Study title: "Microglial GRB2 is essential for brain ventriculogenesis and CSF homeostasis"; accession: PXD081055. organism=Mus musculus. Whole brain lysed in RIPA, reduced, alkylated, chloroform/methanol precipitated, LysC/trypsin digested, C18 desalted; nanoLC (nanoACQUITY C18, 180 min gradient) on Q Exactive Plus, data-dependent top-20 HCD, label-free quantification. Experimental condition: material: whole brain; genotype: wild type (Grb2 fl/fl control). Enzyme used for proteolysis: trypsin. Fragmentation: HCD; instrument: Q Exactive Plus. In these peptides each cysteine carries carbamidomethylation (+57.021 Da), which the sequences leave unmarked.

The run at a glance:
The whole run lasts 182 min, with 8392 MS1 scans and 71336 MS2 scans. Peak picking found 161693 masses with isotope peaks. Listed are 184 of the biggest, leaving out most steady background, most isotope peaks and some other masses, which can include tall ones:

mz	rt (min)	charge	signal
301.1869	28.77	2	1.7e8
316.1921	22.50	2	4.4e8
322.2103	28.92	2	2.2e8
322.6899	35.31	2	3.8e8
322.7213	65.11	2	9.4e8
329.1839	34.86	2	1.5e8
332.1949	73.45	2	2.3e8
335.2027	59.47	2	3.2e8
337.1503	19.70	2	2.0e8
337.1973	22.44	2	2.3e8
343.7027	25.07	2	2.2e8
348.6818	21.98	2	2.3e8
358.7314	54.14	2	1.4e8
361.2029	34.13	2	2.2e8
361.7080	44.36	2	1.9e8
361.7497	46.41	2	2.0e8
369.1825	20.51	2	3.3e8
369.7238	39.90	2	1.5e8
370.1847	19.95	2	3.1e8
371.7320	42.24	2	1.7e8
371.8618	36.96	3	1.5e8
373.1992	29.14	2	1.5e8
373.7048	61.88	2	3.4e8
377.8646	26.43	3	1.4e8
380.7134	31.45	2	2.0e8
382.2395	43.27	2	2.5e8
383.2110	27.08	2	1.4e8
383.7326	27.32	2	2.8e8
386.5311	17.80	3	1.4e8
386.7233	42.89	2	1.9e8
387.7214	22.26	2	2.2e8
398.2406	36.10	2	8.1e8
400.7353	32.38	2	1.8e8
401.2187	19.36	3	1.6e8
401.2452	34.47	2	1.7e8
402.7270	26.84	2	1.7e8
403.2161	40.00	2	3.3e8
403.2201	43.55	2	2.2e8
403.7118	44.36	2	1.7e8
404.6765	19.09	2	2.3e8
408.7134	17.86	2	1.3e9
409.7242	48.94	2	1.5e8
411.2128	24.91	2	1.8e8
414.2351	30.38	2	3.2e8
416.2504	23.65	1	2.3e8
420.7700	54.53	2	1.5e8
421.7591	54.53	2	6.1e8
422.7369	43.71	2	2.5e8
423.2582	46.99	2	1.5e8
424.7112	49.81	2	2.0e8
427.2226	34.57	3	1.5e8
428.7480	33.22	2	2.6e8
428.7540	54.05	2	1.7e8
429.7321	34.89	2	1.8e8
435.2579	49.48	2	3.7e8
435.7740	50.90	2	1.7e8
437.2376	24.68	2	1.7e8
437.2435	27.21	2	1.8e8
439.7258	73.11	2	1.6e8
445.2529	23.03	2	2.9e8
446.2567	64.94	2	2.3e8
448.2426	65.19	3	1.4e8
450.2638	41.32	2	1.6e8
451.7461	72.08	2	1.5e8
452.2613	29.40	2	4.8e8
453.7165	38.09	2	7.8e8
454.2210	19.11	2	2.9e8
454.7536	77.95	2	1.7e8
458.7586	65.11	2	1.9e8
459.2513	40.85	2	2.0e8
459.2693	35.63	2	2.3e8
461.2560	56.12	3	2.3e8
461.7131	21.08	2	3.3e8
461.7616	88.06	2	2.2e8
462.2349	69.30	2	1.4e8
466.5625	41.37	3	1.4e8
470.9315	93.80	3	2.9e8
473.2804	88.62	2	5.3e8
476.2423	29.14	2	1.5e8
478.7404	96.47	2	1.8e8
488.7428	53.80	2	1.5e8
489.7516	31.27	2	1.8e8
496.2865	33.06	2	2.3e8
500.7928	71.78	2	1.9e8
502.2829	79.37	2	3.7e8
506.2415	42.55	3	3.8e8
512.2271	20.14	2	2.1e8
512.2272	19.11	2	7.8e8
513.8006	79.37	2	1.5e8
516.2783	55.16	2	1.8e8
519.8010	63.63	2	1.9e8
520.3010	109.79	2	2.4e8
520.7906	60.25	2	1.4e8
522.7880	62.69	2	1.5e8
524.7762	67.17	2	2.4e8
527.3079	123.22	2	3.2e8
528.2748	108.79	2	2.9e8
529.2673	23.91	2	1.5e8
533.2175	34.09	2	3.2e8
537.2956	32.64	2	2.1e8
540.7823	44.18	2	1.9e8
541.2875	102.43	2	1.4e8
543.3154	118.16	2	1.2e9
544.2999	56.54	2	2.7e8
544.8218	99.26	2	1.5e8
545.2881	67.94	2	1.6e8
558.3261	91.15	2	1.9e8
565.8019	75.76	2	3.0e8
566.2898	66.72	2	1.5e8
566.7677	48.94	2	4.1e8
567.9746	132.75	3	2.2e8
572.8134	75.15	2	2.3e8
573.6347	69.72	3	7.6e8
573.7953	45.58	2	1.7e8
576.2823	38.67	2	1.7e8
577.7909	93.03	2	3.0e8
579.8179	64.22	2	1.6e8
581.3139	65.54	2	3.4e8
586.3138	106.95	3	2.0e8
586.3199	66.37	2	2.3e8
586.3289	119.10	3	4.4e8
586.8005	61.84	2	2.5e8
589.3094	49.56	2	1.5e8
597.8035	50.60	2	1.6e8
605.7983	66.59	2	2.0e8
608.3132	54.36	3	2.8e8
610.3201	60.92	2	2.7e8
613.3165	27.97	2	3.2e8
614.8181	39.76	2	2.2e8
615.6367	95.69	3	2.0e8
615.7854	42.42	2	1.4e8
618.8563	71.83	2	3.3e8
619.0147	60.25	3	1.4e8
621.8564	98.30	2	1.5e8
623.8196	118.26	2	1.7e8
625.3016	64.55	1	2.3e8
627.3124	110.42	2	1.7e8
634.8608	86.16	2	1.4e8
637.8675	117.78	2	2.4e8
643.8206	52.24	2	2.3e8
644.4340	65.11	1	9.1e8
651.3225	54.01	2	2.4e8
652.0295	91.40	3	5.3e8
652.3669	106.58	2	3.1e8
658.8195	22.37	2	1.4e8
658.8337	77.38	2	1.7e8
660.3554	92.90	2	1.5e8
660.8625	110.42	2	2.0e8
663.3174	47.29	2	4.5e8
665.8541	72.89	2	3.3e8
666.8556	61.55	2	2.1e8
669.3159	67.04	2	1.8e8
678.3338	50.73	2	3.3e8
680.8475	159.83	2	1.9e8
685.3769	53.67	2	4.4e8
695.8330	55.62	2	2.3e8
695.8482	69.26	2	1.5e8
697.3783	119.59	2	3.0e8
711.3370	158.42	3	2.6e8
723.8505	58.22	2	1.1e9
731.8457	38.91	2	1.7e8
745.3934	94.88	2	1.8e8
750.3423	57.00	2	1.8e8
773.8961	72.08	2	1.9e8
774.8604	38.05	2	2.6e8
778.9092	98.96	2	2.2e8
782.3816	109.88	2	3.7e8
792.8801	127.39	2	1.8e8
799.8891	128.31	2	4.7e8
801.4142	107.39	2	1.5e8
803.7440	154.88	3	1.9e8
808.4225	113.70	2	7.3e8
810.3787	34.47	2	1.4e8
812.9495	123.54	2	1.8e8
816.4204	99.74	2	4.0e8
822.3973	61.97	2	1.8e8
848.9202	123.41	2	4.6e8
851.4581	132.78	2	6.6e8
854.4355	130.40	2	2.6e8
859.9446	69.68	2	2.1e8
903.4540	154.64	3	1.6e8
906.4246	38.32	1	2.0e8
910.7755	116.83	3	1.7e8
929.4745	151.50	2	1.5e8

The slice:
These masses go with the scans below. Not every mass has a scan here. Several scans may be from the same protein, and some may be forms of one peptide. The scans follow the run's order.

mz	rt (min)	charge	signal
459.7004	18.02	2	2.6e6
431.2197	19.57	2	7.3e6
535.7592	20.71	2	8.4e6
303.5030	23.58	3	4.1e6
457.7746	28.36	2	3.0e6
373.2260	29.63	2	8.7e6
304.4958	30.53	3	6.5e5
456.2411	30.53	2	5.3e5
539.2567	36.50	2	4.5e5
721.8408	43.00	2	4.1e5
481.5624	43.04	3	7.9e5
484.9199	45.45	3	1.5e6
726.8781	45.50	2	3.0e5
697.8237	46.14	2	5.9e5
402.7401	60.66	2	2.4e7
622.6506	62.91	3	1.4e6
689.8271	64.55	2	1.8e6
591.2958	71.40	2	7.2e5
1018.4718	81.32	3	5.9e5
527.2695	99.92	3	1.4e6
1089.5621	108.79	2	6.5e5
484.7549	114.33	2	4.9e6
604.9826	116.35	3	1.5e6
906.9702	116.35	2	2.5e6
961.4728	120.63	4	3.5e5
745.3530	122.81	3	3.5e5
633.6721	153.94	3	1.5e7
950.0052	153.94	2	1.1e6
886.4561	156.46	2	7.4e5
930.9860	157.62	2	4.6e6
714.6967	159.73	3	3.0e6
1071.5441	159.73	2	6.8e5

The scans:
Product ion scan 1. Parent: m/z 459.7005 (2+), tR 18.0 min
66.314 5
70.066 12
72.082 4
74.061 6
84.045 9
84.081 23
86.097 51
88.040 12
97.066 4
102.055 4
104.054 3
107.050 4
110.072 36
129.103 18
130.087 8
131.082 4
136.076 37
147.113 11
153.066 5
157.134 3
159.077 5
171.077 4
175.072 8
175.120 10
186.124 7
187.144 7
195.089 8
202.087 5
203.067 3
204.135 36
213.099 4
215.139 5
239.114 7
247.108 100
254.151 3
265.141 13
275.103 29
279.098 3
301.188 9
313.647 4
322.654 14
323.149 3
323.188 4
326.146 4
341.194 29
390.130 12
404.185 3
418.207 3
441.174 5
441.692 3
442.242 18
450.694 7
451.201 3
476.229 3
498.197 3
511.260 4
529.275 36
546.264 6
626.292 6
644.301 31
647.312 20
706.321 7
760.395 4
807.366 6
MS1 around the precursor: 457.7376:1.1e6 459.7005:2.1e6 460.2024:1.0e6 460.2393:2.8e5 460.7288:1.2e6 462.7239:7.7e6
Top hit: [Gln->pyro-Glu]-QYQEDPR (75%)
Source protein: Serine/threonine-protein kinase VRK2 (Vrk2, Q8BN21), if the peptide is right
Identified fragments:
175.12  y1
644.30  y5
322.65  y5++
807.37  y6
404.19  y6++
275.10  b2
626.29  y5-H2O
313.65  y5-H2O++
84.05  a1
247.11  a2
450.69  prec-H2O++
70.07  imm P
88.04  imm D
102.06  imm E
136.08  imm Y

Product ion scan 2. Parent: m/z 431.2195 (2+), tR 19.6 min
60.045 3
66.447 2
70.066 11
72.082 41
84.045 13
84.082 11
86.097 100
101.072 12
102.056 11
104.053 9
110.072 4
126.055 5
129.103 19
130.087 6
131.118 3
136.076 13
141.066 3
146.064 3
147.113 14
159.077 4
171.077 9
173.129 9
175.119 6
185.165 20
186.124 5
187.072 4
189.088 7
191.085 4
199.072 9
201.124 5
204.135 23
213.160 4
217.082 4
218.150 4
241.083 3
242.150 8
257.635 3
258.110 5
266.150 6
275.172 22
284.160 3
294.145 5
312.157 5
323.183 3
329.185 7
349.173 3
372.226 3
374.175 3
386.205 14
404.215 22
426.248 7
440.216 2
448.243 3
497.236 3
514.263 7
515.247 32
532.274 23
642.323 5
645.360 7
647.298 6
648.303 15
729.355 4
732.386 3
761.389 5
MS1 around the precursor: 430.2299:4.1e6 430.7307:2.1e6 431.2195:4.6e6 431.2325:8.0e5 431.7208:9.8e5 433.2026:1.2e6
Top hit: ESLQEAGK (99%)
Source protein: Monocarboxylate transporter 1 (Slc16a1, P53986)
Identified fragments:
147.11  y1
204.14  y2
275.17  y3
404.22  y4
532.27  y5
645.36  y6
323.18  y6++
732.39  y7
217.08  b2
129.10  y1-H2O
130.09  y1-NH3
186.12  y2-H2O
386.21  y4-H2O
514.26  y5-H2O
515.25  y5-NH3
257.64  y5-H2O++
199.07  b2-H2O
312.16  b3-H2O
440.22  b4-H2O
102.06  a1
189.09  a2
173.13  int. SL-CO
201.12  int. SL
242.15  int. LQ
258.11  int. QE
329.19  int. SLQ
60.05  imm S
84.05  imm E-H2O
84.08  imm K-NH3
86.10  imm L/I
101.07  imm Q

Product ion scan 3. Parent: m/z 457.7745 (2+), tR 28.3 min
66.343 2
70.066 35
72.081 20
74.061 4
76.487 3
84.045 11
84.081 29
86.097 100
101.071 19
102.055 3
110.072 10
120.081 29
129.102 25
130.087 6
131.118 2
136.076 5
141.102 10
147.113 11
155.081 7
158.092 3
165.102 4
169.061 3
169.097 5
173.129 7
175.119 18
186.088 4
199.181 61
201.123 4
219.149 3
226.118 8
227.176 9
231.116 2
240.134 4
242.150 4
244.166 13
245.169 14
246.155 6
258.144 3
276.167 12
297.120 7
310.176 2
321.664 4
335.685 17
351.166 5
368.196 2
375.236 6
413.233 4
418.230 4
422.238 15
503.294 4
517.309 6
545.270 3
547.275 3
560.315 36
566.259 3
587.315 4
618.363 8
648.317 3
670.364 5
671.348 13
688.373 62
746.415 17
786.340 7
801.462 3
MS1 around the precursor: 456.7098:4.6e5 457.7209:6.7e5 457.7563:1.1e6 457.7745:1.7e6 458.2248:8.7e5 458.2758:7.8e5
Top hit: LIQGQVTR (99%)
Source protein: Ecotropic viral integration site 5 like (Evi5l, H3BKQ3)
Identified fragments:
175.12  y1
276.17  y2
375.24  y3
503.29  y4
560.32  y5
688.37  y6
801.46  y7
227.18  b2
158.09  y1-NH3
670.36  y6-H2O
671.35  y6-NH3
335.69  y6-H2O++
199.18  a2
173.13  int. VT-CO
186.09  int. QG
201.12  int. VT
242.15  int. IQ
72.08  imm V
74.06  imm T
84.05  imm Q-NH3
86.10  imm L/I
101.07  imm Q

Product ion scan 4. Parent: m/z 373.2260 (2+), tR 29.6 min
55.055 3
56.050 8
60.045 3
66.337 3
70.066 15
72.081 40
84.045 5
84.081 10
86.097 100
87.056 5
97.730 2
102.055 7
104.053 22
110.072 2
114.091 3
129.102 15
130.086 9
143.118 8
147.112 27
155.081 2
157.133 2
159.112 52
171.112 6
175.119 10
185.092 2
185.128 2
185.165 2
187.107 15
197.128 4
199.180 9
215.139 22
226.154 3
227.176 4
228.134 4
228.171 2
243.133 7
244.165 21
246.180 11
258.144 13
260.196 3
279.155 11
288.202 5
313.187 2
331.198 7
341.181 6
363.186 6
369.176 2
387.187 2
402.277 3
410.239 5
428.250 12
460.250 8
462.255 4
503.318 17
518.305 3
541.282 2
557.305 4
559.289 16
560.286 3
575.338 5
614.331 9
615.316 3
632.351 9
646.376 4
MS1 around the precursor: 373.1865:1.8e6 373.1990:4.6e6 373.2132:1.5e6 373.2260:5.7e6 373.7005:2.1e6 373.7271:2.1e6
Top hit: VAIVSEK (80%); LGSLDLK (15%)
Another sequence also explains some of the peaks.
Identified fragments, assuming the first:
147.11  y1
363.19  y3
462.26  y4
575.34  y5
646.38  y6
171.11  b2
129.10  y1-H2O
130.09  y1-NH3
258.14  y2-H2O
143.12  a2
60.05  imm S
72.08  imm V
84.05  imm E-H2O
84.08  imm K-NH3
86.10  imm L/I
102.06  imm E

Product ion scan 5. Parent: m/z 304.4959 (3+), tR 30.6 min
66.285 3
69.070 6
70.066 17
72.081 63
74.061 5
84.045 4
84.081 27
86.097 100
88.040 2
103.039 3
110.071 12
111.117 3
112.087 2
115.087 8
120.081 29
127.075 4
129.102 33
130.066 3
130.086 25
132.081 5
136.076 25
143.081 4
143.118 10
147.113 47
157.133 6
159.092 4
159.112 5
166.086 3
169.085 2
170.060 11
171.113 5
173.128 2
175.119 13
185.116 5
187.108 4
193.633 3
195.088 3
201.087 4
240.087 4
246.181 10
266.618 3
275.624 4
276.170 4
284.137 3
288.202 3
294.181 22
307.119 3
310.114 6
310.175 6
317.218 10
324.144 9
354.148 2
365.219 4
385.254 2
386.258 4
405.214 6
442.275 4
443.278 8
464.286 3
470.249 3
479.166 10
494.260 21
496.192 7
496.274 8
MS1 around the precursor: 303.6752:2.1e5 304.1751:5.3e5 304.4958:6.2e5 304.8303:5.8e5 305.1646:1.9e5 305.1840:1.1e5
Top hit: WHGDVAVK (99%)
Source protein: Serine/threonine-protein kinase A-Raf (Araf, P04627) (or a close relative)
Identified fragments:
147.11  y1
74.06  y1++
246.18  y2
317.22  y3
159.11  y3++
324.14  b2
496.19  b4
129.10  y1-H2O
130.09  y1-NH3
310.11  int. HGD
72.08  imm V
84.08  imm K-NH3
88.04  imm D
110.07  imm H
159.09  imm W

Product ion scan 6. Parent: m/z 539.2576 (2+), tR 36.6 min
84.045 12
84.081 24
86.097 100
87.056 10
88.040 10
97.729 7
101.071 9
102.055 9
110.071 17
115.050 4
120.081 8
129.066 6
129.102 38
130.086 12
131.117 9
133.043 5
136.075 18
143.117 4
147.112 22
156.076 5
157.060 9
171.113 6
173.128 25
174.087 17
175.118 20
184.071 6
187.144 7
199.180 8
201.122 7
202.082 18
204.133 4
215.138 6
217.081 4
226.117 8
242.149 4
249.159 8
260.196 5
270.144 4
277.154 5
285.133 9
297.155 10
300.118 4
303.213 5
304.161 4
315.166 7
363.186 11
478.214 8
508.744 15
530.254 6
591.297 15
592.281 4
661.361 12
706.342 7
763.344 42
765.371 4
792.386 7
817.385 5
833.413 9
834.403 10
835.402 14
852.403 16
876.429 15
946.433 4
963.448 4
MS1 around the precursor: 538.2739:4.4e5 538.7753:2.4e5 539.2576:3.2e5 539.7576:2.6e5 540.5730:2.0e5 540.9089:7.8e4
Top hit: NSIGDIDSEK (99%)
Source protein: Triacylglycerol hydrolase DDHD2 (Ddhd2, Q80Y98)
Identified fragments:
147.11  y1
363.19  y3
478.21  y4
591.30  y5
763.34  y7
876.43  y8
202.08  b2
315.17  b3
129.10  y1-H2O
130.09  y1-NH3
946.43  y9-NH3
184.07  b2-H2O
297.16  b3-H2O
87.06  a1
174.09  a2
530.25  prec-H2O++
143.12  int. IG-CO
171.11  int. IG
173.13  int. SI-CO
201.12  int. SI
217.08  int. SE
84.05  imm E-H2O
84.08  imm K-NH3
86.10  imm L/I
88.04  imm D
102.06  imm E

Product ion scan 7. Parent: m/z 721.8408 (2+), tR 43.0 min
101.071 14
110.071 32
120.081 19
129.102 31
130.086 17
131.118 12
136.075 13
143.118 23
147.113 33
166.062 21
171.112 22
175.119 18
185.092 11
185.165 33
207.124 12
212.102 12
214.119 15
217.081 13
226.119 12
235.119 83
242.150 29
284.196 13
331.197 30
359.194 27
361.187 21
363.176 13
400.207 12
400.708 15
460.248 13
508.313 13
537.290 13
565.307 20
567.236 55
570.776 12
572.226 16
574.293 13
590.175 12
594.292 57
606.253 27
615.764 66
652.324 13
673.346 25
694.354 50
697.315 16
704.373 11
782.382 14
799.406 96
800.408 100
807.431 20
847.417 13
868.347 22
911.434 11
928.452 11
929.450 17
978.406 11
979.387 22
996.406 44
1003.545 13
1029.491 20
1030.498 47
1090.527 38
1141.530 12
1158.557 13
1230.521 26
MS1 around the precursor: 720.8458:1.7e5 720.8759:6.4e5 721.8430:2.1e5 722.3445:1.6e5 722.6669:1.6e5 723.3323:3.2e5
Top hit: VIPHQFDSCPDK (99%)
Source protein: Ecotropic viral integration site 5 like (Evi5l, H3BKQ3)
Identified fragments:
147.11  y1
359.19  y3
606.25  y5
868.35  y7
996.41  y8
567.24  y9++
1230.52  y10
615.76  y10++
129.10  y1-H2O
130.09  y1-NH3
978.41  y8-H2O
979.39  y8-NH3
185.17  a2
363.18  int. PHQ
101.07  imm Q
110.07  imm H
120.08  imm F
Probably mixed in: GLLQTEPQNNQAK, charge 2, m/z 720.88; its peaks: b2 171.11, b3 284.20, y4 460.25, y5 574.29, y7 799.41, y8 928.45, y9 1029.49

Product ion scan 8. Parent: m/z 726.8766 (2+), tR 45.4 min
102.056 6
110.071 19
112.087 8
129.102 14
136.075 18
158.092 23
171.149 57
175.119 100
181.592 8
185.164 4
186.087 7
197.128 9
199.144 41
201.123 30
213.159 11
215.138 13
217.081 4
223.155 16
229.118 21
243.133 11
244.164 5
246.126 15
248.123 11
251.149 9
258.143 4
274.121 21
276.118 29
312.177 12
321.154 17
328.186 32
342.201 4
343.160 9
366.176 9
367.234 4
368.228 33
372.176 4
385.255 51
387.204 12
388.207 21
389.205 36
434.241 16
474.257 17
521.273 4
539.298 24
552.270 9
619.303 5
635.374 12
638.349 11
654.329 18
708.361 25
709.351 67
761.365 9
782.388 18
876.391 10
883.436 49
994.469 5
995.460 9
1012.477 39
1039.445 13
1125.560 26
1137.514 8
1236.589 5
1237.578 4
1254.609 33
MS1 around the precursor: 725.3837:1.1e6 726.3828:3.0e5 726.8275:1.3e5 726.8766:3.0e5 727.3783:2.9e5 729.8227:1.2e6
Top hit: VVELETQDNIHR (99%)
Source protein: Ecotropic viral integration site 5 like (Evi5l, H3BKQ3)
Identified fragments:
175.12  y1
312.18  y2
539.30  y4
654.33  y5
782.39  y6
883.44  y7
1012.48  y8
1125.56  y9
1254.61  y10
199.14  b2
328.19  b3
158.09  y1-NH3
994.47  y8-H2O
995.46  y8-NH3
1236.59  y10-H2O
1237.58  y10-NH3
171.15  a2
201.12  int. VE-CO
215.14  int. EL-CO
223.16  int. IH-CO
229.12  int. VE
243.13  int. EL
251.15  int. IH
342.20  int. VEL
343.16  int. DNI
372.18  int. ELE
102.06  imm E
110.07  imm H
112.09  imm R-NH3

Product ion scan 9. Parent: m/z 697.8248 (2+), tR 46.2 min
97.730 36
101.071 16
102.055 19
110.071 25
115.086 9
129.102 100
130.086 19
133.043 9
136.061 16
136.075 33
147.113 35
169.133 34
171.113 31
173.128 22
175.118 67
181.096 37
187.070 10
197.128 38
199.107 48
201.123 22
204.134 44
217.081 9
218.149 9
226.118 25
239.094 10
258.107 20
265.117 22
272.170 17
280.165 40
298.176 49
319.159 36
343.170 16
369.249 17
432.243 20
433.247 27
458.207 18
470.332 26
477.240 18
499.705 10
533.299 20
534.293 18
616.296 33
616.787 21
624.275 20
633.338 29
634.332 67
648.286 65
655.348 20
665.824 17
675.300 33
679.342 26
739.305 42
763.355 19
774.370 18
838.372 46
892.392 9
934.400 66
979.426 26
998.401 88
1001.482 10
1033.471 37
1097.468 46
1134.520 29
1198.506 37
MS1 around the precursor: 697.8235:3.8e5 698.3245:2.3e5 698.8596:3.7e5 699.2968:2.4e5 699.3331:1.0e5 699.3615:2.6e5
Top hit: VPTVCVDM[Oxidation]STNR (99%)
Source protein: Serine/threonine-protein kinase A-Raf (Araf, P04627)
Identified fragments:
175.12  y1
477.24  y4
624.28  y5
739.31  y6
838.37  y7
998.40  y8
499.71  y8++
1097.47  y9
1198.51  y10
648.29  y11++
197.13  b2
298.18  b3
675.30  y6-CH4SO
774.37  y7-CH4SO
934.40  y8-CH4SO
1033.47  y9-CH4SO
1134.52  y10-CH4SO
280.17  b3-H2O
169.13  a2
665.82  prec-CH4SO++
458.21  int. PTVC
133.04  imm C(cam)

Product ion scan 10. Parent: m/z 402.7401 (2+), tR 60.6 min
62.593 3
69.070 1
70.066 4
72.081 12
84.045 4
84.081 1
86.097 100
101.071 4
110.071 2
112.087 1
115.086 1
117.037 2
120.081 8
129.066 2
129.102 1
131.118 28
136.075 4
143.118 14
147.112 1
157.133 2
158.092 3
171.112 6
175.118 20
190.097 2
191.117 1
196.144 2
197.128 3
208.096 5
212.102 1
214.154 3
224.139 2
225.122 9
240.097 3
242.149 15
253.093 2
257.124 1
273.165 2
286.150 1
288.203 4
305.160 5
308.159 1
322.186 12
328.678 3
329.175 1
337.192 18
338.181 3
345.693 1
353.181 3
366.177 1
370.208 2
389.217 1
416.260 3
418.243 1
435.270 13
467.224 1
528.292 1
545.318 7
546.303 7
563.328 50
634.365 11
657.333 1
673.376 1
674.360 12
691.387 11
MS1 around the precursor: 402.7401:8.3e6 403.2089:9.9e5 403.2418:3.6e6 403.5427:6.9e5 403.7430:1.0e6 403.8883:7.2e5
Top hit: AVAFLQR (55%)
Identified fragments:
175.12  y1
416.26  y3
563.33  y4
634.37  y5
171.11  b2
242.15  b3
389.22  b4
158.09  y1-NH3
286.15  y2-NH3
545.32  y4-H2O
546.30  y4-NH3
224.14  b3-H2O
143.12  a2
214.15  a3
72.08  imm V
84.05  imm Q-NH3
86.10  imm L/I
101.07  imm Q
112.09  imm R-NH3
120.08  imm F

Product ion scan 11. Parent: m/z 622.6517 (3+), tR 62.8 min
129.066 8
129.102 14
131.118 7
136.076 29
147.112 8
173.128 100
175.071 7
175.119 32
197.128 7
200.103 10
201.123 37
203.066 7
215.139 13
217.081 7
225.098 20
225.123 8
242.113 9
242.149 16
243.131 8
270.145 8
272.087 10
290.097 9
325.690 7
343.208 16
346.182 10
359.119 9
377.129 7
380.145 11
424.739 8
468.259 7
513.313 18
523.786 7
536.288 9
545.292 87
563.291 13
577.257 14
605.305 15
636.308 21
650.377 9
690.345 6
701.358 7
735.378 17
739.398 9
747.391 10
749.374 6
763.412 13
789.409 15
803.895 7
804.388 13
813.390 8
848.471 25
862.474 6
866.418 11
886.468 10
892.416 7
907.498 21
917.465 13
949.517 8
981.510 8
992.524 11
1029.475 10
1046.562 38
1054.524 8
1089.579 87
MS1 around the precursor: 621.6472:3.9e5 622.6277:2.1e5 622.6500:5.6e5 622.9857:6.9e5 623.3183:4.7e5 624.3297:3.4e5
Top hit: SLSSSDSLPGSPTHGLPAR (99%)
Source protein: Microtubule-associated serine/threonine-protein kinase 1 (Mast1, Q9R1L5)
Identified fragments:
175.12  y1
343.21  y3
513.31  y5
650.38  y6
325.69  y6++
848.47  y8
424.74  y8++
468.26  y9++
992.52  y10
1089.58  y11
545.29  y11++
201.12  b2
536.29  y11-H2O++
270.15  b3-H2O
173.13  a2
175.07  int. SS
203.07  int. SD
242.11  int. PGS
272.09  int. SSD-H2O
290.10  int. SSD
377.13  int. SSSD
Probably mixed in: TDYMVGSYGPR, charge 2, m/z 623.28; its peaks: b2 217.08, b3 380.15, y6 636.31, y7 735.38, y8 866.42, y9 1029.48

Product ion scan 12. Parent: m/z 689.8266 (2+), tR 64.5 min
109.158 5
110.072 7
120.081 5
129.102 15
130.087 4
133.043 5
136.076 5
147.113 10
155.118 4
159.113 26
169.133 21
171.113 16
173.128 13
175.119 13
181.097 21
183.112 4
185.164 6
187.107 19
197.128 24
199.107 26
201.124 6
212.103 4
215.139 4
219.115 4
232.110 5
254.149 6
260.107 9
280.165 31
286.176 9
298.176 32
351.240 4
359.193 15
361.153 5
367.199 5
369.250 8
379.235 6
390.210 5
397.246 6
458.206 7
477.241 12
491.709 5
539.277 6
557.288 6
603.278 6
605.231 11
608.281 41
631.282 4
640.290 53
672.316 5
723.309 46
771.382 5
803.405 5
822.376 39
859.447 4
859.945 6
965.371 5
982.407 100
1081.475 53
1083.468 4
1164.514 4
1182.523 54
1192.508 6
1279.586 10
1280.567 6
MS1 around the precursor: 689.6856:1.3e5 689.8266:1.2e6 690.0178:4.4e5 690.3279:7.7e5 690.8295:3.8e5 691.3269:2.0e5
Compared with scan 9, the neutral mass is about 16.00 Da lighter. Recurring here: that scan's b2, b3, y1 and y4. Shifted by that mass, divided by the ion's charge: that scan's y5 to 608.28, y6 to 723.31, y7 to 822.38, y8 to 982.41, y8++ to 491.71.
Top hit: VPTVCVDMSTNR (99%)
Source protein: Serine/threonine-protein kinase A-Raf (Araf, P04627)
Identified fragments:
175.12  y1
390.21  y3
477.24  y4
608.28  y5
723.31  y6
822.38  y7
982.41  y8
491.71  y8++
1081.48  y9
1182.52  y10
1279.59  y11
640.29  y11++
197.13  b2
298.18  b3
397.25  b4
1164.51  y10-H2O
631.28  y11-H2O++
280.17  b3-H2O
379.24  b4-H2O
169.13  a2
369.25  a4
171.11  int. PT-CO
173.13  int. TV-CO
181.10  int. PT-H2O
183.11  int. TV-H2O
199.11  int. PT
201.12  int. TV
232.11  int. VC-CO
260.11  int. VC
361.15  int. TVC
458.21  int. PTVC
133.04  imm C(cam)

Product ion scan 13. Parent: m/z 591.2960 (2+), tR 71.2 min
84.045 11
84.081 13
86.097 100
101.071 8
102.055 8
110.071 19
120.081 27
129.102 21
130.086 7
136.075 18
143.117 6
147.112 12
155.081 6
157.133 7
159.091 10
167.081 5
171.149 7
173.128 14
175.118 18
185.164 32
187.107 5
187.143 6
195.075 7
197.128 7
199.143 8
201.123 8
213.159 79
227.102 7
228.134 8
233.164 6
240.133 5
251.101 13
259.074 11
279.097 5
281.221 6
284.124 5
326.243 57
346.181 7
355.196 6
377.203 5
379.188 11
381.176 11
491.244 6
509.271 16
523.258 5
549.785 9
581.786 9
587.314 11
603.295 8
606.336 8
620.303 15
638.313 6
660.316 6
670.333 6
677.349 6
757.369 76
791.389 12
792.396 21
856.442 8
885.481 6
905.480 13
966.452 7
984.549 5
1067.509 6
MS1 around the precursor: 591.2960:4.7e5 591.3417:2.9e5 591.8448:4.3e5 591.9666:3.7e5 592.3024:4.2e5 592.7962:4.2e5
Top hit: no confident match
A peptide near this m/z would explain some peaks: VLLVPGPEKET, charge 2, m/z 591.34; its peaks: b2 213.16, b3 326.24, y3 377.20, y5 603.30, y6 660.32, y7 757.37, y8 856.44

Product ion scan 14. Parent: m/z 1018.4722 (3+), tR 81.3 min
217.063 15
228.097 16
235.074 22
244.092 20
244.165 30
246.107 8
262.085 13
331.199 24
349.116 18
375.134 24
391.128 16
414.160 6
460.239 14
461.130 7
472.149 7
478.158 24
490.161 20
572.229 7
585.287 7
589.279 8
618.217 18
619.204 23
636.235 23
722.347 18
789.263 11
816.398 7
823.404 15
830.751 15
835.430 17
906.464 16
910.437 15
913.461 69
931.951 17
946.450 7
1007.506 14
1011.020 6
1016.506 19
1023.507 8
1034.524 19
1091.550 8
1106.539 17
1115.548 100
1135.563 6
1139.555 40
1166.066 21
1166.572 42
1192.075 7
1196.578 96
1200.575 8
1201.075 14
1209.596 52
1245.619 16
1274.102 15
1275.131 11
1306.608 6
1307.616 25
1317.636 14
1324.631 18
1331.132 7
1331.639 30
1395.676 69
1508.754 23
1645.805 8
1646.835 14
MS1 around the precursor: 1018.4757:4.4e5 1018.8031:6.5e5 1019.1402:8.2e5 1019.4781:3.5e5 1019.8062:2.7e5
Top hit: SASM[Oxidation]NESTPTGITDHIAQGPEPNLEESPK (99%)
Source protein: OCIA domain-containing protein 1 (Ociad1, Q9CRD0)
Identified fragments:
244.17  y2
331.20  y3
460.24  y4
589.28  y5
816.40  y7
913.46  y8
1139.56  y10
1196.58  y11
1324.63  y12
1395.68  y13
1508.75  y14
1645.81  y15
823.40  y15++
1016.51  y19++
1115.55  y21++
1166.07  y22++
1209.60  y23++
1274.10  y24++
1331.13  y25++
246.11  b3
636.24  b6
1306.61  y12-H2O
1307.62  y12-NH3
1007.51  y19-H2O++
1106.54  y21-H2O++
1200.58  y23-H2O++
1201.08  y23-NH3++
228.10  b3-H2O
375.13  b4-H2O
490.16  b5-NH3
572.23  b6-CH4SO
618.22  b6-H2O
619.20  b6-NH3
217.06  int. SM[Oxidation]-H2O
235.07  int. SM[Oxidation]
244.09  int. NE
262.09  int. M[Oxidation]N
349.12  int. SM[Oxidation]N
391.13  int. M[Oxidation]NE
478.16  int. SM[Oxidation]NE
585.29  int. PTGITD
1166.57  y22++ 13C

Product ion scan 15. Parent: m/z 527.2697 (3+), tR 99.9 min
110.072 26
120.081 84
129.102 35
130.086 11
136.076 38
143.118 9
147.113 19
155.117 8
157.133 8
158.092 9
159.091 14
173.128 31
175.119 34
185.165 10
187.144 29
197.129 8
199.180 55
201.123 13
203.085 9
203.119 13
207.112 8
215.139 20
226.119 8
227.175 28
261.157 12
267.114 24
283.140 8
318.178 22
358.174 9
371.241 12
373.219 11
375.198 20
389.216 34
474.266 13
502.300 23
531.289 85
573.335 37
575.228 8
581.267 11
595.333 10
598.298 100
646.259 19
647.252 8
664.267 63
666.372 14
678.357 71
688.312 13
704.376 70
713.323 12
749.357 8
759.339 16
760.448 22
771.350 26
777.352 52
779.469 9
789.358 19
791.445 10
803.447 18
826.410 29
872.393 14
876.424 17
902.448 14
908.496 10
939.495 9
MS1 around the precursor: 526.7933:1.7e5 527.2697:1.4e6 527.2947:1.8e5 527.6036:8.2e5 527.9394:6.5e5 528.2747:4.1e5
Top hit: EHGPENIVMAIAGNK (99%)
Source protein: Ras-related protein Rab-31 (Rab31, Q921E2)
Identified fragments:
147.11  y1
261.16  y2
318.18  y3
389.22  y4
502.30  y5
573.34  y6
704.38  y7
803.45  y8
267.11  b2
664.27  b6
777.35  b7
876.42  b8
129.10  y1-H2O
130.09  y1-NH3
646.26  b6-H2O
647.25  b6-NH3
759.34  b7-H2O
749.36  a7
110.07  imm H
Probably mixed in: KEDDSLTIFGVAER, charge 3, m/z 527.27; its peaks: y1 175.12, y3 375.20, y4 474.27, y5 531.29, b5 575.23, y6 678.36, b6 688.31, b7 789.36, y7 791.45, b8 902.45

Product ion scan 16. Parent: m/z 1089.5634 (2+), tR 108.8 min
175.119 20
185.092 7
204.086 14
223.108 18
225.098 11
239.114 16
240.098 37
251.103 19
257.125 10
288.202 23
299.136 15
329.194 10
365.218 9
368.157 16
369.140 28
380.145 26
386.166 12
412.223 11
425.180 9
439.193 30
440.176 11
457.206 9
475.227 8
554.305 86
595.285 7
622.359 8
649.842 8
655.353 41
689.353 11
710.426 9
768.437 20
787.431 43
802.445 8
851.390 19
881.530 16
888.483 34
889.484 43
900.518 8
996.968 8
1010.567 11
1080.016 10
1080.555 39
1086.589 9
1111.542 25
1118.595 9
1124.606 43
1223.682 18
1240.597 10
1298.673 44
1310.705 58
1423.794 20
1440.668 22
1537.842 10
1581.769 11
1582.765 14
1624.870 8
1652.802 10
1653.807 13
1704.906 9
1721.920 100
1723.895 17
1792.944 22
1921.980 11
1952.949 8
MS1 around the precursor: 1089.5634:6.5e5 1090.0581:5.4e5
Top hit: QQEAPSNLSVNELLTPQGPR (99%)
Source protein: a variant or close relative of Serine/threonine-protein kinase A-Raf (Araf, P04627)
Identified fragments:
175.12  y1
329.19  y3
554.31  y5
655.35  y6
768.44  y7
881.53  y8
1010.57  y9
1124.61  y10
1223.68  y11
1310.71  y12
1423.79  y13
1537.84  y14
1624.87  y15
1721.92  y16
1792.94  y17
1921.98  y18
257.13  b2
386.17  b3
457.21  b4
1704.91  y16-NH3
239.11  b2-H2O
240.10  b2-NH3
368.16  b3-H2O
369.14  b3-NH3
439.19  b4-H2O
440.18  b4-NH3
851.39  b8-NH3
1080.56  prec-H2O++
185.09  int. PS
299.14  int. PSN

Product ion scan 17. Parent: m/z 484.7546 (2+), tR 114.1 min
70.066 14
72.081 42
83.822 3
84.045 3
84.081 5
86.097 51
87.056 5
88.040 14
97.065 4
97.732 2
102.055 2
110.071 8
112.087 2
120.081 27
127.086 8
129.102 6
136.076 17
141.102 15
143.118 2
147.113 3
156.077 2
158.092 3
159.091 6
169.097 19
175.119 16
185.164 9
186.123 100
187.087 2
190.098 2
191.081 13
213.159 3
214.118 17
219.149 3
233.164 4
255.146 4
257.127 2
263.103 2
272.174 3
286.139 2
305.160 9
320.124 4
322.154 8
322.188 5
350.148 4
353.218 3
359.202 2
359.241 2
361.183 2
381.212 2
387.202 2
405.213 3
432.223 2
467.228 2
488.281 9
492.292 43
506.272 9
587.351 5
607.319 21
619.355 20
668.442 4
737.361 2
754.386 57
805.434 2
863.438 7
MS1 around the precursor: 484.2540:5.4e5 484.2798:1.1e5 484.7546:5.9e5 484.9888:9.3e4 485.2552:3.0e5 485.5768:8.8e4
Top hit: YWLFSPR (98%)
Source protein: Isoform 2 of Phosphatidylinositol 4-phosphate 5-kinase type-1 gamma (Pip5k1c, O70161-2)
Identified fragments:
175.12  y1
272.17  y2
359.20  y3
506.27  y4
619.36  y5
805.43  y6
350.15  b2
158.09  y1-NH3
255.15  y2-NH3
322.15  a2
70.07  imm P
86.10  imm L/I
112.09  imm R-NH3
120.08  imm F
136.08  imm Y
159.09  imm W

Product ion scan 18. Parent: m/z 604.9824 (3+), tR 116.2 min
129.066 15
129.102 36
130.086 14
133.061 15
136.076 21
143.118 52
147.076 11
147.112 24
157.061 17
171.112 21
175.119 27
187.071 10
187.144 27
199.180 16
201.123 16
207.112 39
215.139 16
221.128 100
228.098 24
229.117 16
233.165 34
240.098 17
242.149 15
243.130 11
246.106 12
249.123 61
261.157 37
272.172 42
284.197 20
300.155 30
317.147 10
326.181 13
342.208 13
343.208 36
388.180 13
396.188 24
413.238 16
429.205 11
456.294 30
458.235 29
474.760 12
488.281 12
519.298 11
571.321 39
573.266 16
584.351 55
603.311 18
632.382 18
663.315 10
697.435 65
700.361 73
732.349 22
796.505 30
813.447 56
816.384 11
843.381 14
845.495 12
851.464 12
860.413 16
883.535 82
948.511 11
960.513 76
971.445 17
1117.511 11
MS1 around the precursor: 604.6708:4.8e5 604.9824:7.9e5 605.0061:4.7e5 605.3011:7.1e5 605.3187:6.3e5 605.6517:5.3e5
Top hit: GIILDALEQQEDNINK (99%)
Source protein: PRA1 family protein 3 (Arl6ip5, Q8R5J9)
Identified fragments:
147.11  y1
261.16  y2
488.28  y4
603.31  y5
732.35  y6
860.41  y7
1117.51  y9
171.11  b2
284.20  b3
129.10  y1-H2O
130.09  y1-NH3
843.38  y7-NH3
971.45  y8-NH3
143.12  a2

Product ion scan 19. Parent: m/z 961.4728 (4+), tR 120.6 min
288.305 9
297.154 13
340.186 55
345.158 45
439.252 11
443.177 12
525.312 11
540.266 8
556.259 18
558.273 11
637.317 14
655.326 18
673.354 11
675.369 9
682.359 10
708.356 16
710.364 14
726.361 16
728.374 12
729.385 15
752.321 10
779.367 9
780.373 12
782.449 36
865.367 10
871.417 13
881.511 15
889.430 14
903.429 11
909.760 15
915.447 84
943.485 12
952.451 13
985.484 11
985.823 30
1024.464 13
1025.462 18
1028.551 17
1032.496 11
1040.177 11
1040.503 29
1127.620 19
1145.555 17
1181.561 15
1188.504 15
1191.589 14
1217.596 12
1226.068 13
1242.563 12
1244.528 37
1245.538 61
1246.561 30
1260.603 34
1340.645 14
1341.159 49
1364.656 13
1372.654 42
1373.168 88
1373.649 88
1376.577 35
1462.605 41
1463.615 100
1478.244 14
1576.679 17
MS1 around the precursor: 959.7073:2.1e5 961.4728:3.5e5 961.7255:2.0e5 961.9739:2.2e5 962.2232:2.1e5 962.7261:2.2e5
Top hit: DTPELVAYPLPQASSSYMHGGSPSGSVVM[Oxidation]VSGLHQLK (90%)
Source protein: Heterogeneous nuclear ribonucleoprotein L-like (Hnrnpll, Q921F4)
Identified fragments:
525.31  y4
782.45  y7
881.51  y8
1028.55  y9
1127.62  y10
729.39  y14++
1372.65  y27++
915.45  y27+++
985.48  y29+++
443.18  b4
556.26  b5
655.33  b6
726.36  b7
889.43  b8
637.32  b6-H2O
708.36  b7-H2O
871.42  b8-H2O
297.15  int. PQA
340.19  int. PEL
439.25  int. PELV
673.35  int. PELVAY
985.82  y29+++ 13C

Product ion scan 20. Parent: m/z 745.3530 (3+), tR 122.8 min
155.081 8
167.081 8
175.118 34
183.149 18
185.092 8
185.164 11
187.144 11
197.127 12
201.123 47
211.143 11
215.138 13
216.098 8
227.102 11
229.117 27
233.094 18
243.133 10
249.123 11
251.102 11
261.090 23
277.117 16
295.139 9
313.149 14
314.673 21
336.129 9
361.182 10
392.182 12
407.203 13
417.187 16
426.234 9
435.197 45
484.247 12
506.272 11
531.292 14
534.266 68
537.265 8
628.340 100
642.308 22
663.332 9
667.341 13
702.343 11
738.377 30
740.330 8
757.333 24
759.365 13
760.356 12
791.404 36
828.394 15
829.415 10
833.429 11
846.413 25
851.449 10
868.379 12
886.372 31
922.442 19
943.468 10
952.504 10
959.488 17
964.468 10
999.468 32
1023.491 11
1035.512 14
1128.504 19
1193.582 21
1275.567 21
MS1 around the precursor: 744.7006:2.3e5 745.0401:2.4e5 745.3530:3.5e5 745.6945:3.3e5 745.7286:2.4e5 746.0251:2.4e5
Top hit: [Gln->pyro-Glu]-QHSVVPSQIFELEDGTSSYK (90%)
Source protein: Heterogeneous nuclear ribonucleoprotein L-like (Hnrnpll, Q921F4)
Identified fragments:
642.31  y6
757.33  y7
886.37  y8
999.47  y9
1128.50  y10
1275.57  y11
336.13  b3
435.20  b4
534.27  b5
846.41  b8
959.49  b9
313.15  y6-NH3++
417.19  b4-H2O
828.39  b8-H2O
407.20  a4
506.27  a5
426.23  int. PSQI
702.34  int. PSQIFE

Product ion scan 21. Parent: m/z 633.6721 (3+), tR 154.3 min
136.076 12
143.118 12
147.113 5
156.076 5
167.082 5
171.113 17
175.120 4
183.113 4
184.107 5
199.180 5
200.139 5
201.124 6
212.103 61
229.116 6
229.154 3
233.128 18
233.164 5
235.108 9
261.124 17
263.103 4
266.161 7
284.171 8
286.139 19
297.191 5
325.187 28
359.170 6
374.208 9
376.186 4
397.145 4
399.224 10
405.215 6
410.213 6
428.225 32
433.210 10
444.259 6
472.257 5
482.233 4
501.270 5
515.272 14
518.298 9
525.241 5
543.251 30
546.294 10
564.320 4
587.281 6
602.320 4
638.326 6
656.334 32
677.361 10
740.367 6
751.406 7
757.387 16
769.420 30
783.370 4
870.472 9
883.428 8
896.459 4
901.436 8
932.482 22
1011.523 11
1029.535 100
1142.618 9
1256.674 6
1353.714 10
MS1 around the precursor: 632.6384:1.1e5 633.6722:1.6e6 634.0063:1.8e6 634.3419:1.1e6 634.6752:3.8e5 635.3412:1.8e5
Top hit: LGLDFPNLPYLIDGSHK (99%)
Source protein: Glutathione S-transferase Mu 1 (Gstm1, P10649) (or a close relative)
Identified fragments:
147.11  y1
284.17  y2
428.23  y4
543.25  y5
656.33  y6
769.42  y7
932.48  y8
1029.54  y9
515.27  y9++
1142.62  y10
1353.71  y12
677.36  y12++
171.11  b2
399.22  b4
546.29  b5
757.39  b7
870.47  b8
266.16  y2-H2O
410.21  y4-H2O
525.24  y5-H2O
638.33  y6-H2O
751.41  y7-H2O
1011.52  y9-H2O
740.37  b7-NH3
143.12  a2
518.30  a5
184.11  int. PN-CO
201.12  int. LD-CO
212.10  int. PN
229.12  int. LD
233.13  int. PY-CO
235.11  int. DF-CO
261.12  int. PY
263.10  int. DF
286.14  int. GLD
325.19  int. PNL
359.17  int. FPN
374.21  int. LPY
376.19  int. LDF
397.15  int. DGSH
433.21  int. GLDF
472.26  int. FPNL
602.32  int. PYLID
136.08  imm Y

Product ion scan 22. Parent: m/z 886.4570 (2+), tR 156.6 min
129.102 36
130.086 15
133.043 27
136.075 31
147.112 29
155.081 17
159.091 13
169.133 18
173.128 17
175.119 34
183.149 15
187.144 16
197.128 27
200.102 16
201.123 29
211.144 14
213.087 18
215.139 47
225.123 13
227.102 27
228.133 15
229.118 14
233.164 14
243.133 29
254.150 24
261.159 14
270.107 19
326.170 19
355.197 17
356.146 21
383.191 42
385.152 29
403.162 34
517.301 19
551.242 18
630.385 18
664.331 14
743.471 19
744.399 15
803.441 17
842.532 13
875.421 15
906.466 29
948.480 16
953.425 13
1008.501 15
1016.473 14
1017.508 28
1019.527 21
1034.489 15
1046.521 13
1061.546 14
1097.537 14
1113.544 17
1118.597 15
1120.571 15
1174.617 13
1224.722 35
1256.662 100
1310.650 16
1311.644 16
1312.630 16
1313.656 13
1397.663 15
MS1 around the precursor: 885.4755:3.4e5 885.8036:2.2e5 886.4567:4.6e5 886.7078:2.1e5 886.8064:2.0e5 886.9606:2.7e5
Top hit: ELCLPLQDAFEALPR (90%)
Source protein: Consortin (Cnst, Q8CBC4)
Identified fragments:
175.12  y1
803.44  y7
1046.52  y9
1256.66  y11
243.13  b2
403.16  b3
225.12  b2-H2O
385.15  b3-H2O
215.14  a2
133.04  imm C(cam)

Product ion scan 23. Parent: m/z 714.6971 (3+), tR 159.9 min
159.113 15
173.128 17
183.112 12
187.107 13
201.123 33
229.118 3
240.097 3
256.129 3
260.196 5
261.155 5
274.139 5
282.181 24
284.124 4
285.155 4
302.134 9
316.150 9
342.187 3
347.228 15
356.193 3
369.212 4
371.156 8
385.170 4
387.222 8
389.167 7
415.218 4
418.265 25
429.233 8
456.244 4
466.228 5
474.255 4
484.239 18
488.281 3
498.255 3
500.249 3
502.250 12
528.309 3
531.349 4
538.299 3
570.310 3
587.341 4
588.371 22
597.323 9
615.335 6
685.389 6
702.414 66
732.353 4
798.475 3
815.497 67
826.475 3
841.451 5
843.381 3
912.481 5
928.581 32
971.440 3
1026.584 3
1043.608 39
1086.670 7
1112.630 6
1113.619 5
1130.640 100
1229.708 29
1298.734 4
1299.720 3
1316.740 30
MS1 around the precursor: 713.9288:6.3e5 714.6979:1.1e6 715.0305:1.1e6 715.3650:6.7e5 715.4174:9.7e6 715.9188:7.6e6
Against scan 18, this peptide measures about 329.14 Da heavier. Recurring here: that scan's y2, y4 and y6. Shifted by that mass: scan 18's b2 to 500.25 (b5 here).
Top hit: TPMGIILDALEQQEDNINK (90%)
Source protein: PRA1 family protein 3 (Arl6ip5, Q8R5J9)
Identified fragments:
261.16  y2
488.28  y4
732.35  y6
500.25  b5
841.45  b8
912.48  b9
843.38  y7-NH3
971.44  y8-NH3
Probably mixed in: ISVSDLINGIASLK, charge 2, m/z 715.42; its peaks: b2 201.12, y2 260.20, y3 347.23, b4 387.22, y4 418.27, b5 502.25, y5 531.35, y6 588.37, b6 615.34, y7 702.41, y8 815.50, y9 928.58, y10 1043.61, y11 1130.64, y12 1229.71, y13 1316.74

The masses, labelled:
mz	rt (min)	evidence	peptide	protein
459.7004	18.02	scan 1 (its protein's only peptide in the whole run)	[Gln->pyro-Glu]-QYQEDPR (uncertain)	Vrk2, if the peptide is right (rests on one peptide)
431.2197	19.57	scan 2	ESLQEAGK	Slc16a1
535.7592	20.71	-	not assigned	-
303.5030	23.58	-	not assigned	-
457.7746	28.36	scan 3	LIQGQVTR	Evi5l
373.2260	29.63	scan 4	VAIVSEK (uncertain)	-
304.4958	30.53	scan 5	WHGDVAVK	Araf (or a close relative)
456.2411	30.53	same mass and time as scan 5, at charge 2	WHGDVAVK	Araf (or a close relative)
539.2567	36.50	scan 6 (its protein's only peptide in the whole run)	NSIGDIDSEK	Ddhd2 (rests on one peptide)
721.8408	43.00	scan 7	VIPHQFDSCPDK	Evi5l
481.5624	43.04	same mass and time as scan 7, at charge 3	VIPHQFDSCPDK	Evi5l
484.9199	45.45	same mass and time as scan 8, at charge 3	VVELETQDNIHR	Evi5l
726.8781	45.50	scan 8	VVELETQDNIHR	Evi5l
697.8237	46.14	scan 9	VPTVCVDM[Oxidation]STNR	Araf
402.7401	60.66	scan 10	AVAFLQR (uncertain)	-
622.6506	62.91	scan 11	SLSSSDSLPGSPTHGLPAR	Mast1
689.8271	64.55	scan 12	VPTVCVDMSTNR	Araf
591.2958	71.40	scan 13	not assigned	-
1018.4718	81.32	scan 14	SASM[Oxidation]NESTPTGITDHIAQGPEPNLEESPK	Ociad1
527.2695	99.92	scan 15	EHGPENIVMAIAGNK	Rab31
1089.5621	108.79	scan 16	QQEAPSNLSVNELLTPQGPR	a variant or close relative of Araf
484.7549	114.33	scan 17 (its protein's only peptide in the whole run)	YWLFSPR	Pip5k1c (rests on one peptide)
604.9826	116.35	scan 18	GIILDALEQQEDNINK	Arl6ip5
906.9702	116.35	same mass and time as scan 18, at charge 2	GIILDALEQQEDNINK	Arl6ip5
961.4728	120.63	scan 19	DTPELVAYPLPQASSSYMHGGSPSGSVVM[Oxidation]VSGLHQLK	Hnrnpll
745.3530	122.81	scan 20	[Gln->pyro-Glu]-QHSVVPSQIFELEDGTSSYK	Hnrnpll
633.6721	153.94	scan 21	LGLDFPNLPYLIDGSHK	Gstm1 (or a close relative)
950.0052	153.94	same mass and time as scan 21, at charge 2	LGLDFPNLPYLIDGSHK	Gstm1 (or a close relative)
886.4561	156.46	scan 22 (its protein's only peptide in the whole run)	ELCLPLQDAFEALPR	Cnst (rests on one peptide)
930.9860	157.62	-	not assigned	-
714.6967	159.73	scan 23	TPMGIILDALEQQEDNINK	Arl6ip5
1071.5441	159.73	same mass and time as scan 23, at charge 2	TPMGIILDALEQQEDNINK	Arl6ip5

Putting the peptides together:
- Scans 3, 7 and 8: 3 peptides of Ecotropic viral integration site 5 like (Evi5l, H3BKQ3). These scans cover residues 334-345, 409-416 and 594-605 of its 808 residues.
- Scans 5, 9, 12 and 16: 3 peptides of Serine/threonine-protein kinase A-Raf (Araf, P04627) or of its close relatives.
- Scans 18 and 23: 2 peptides of PRA1 family protein 3 (Arl6ip5, Q8R5J9). These scans cover residues 160-178 of its 188 residues.
- Scans 19 and 20: 2 peptides of Heterogeneous nuclear ribonucleoprotein L-like (Hnrnpll, Q921F4). These scans cover residues 359-395 and 458-477 of its 591 residues.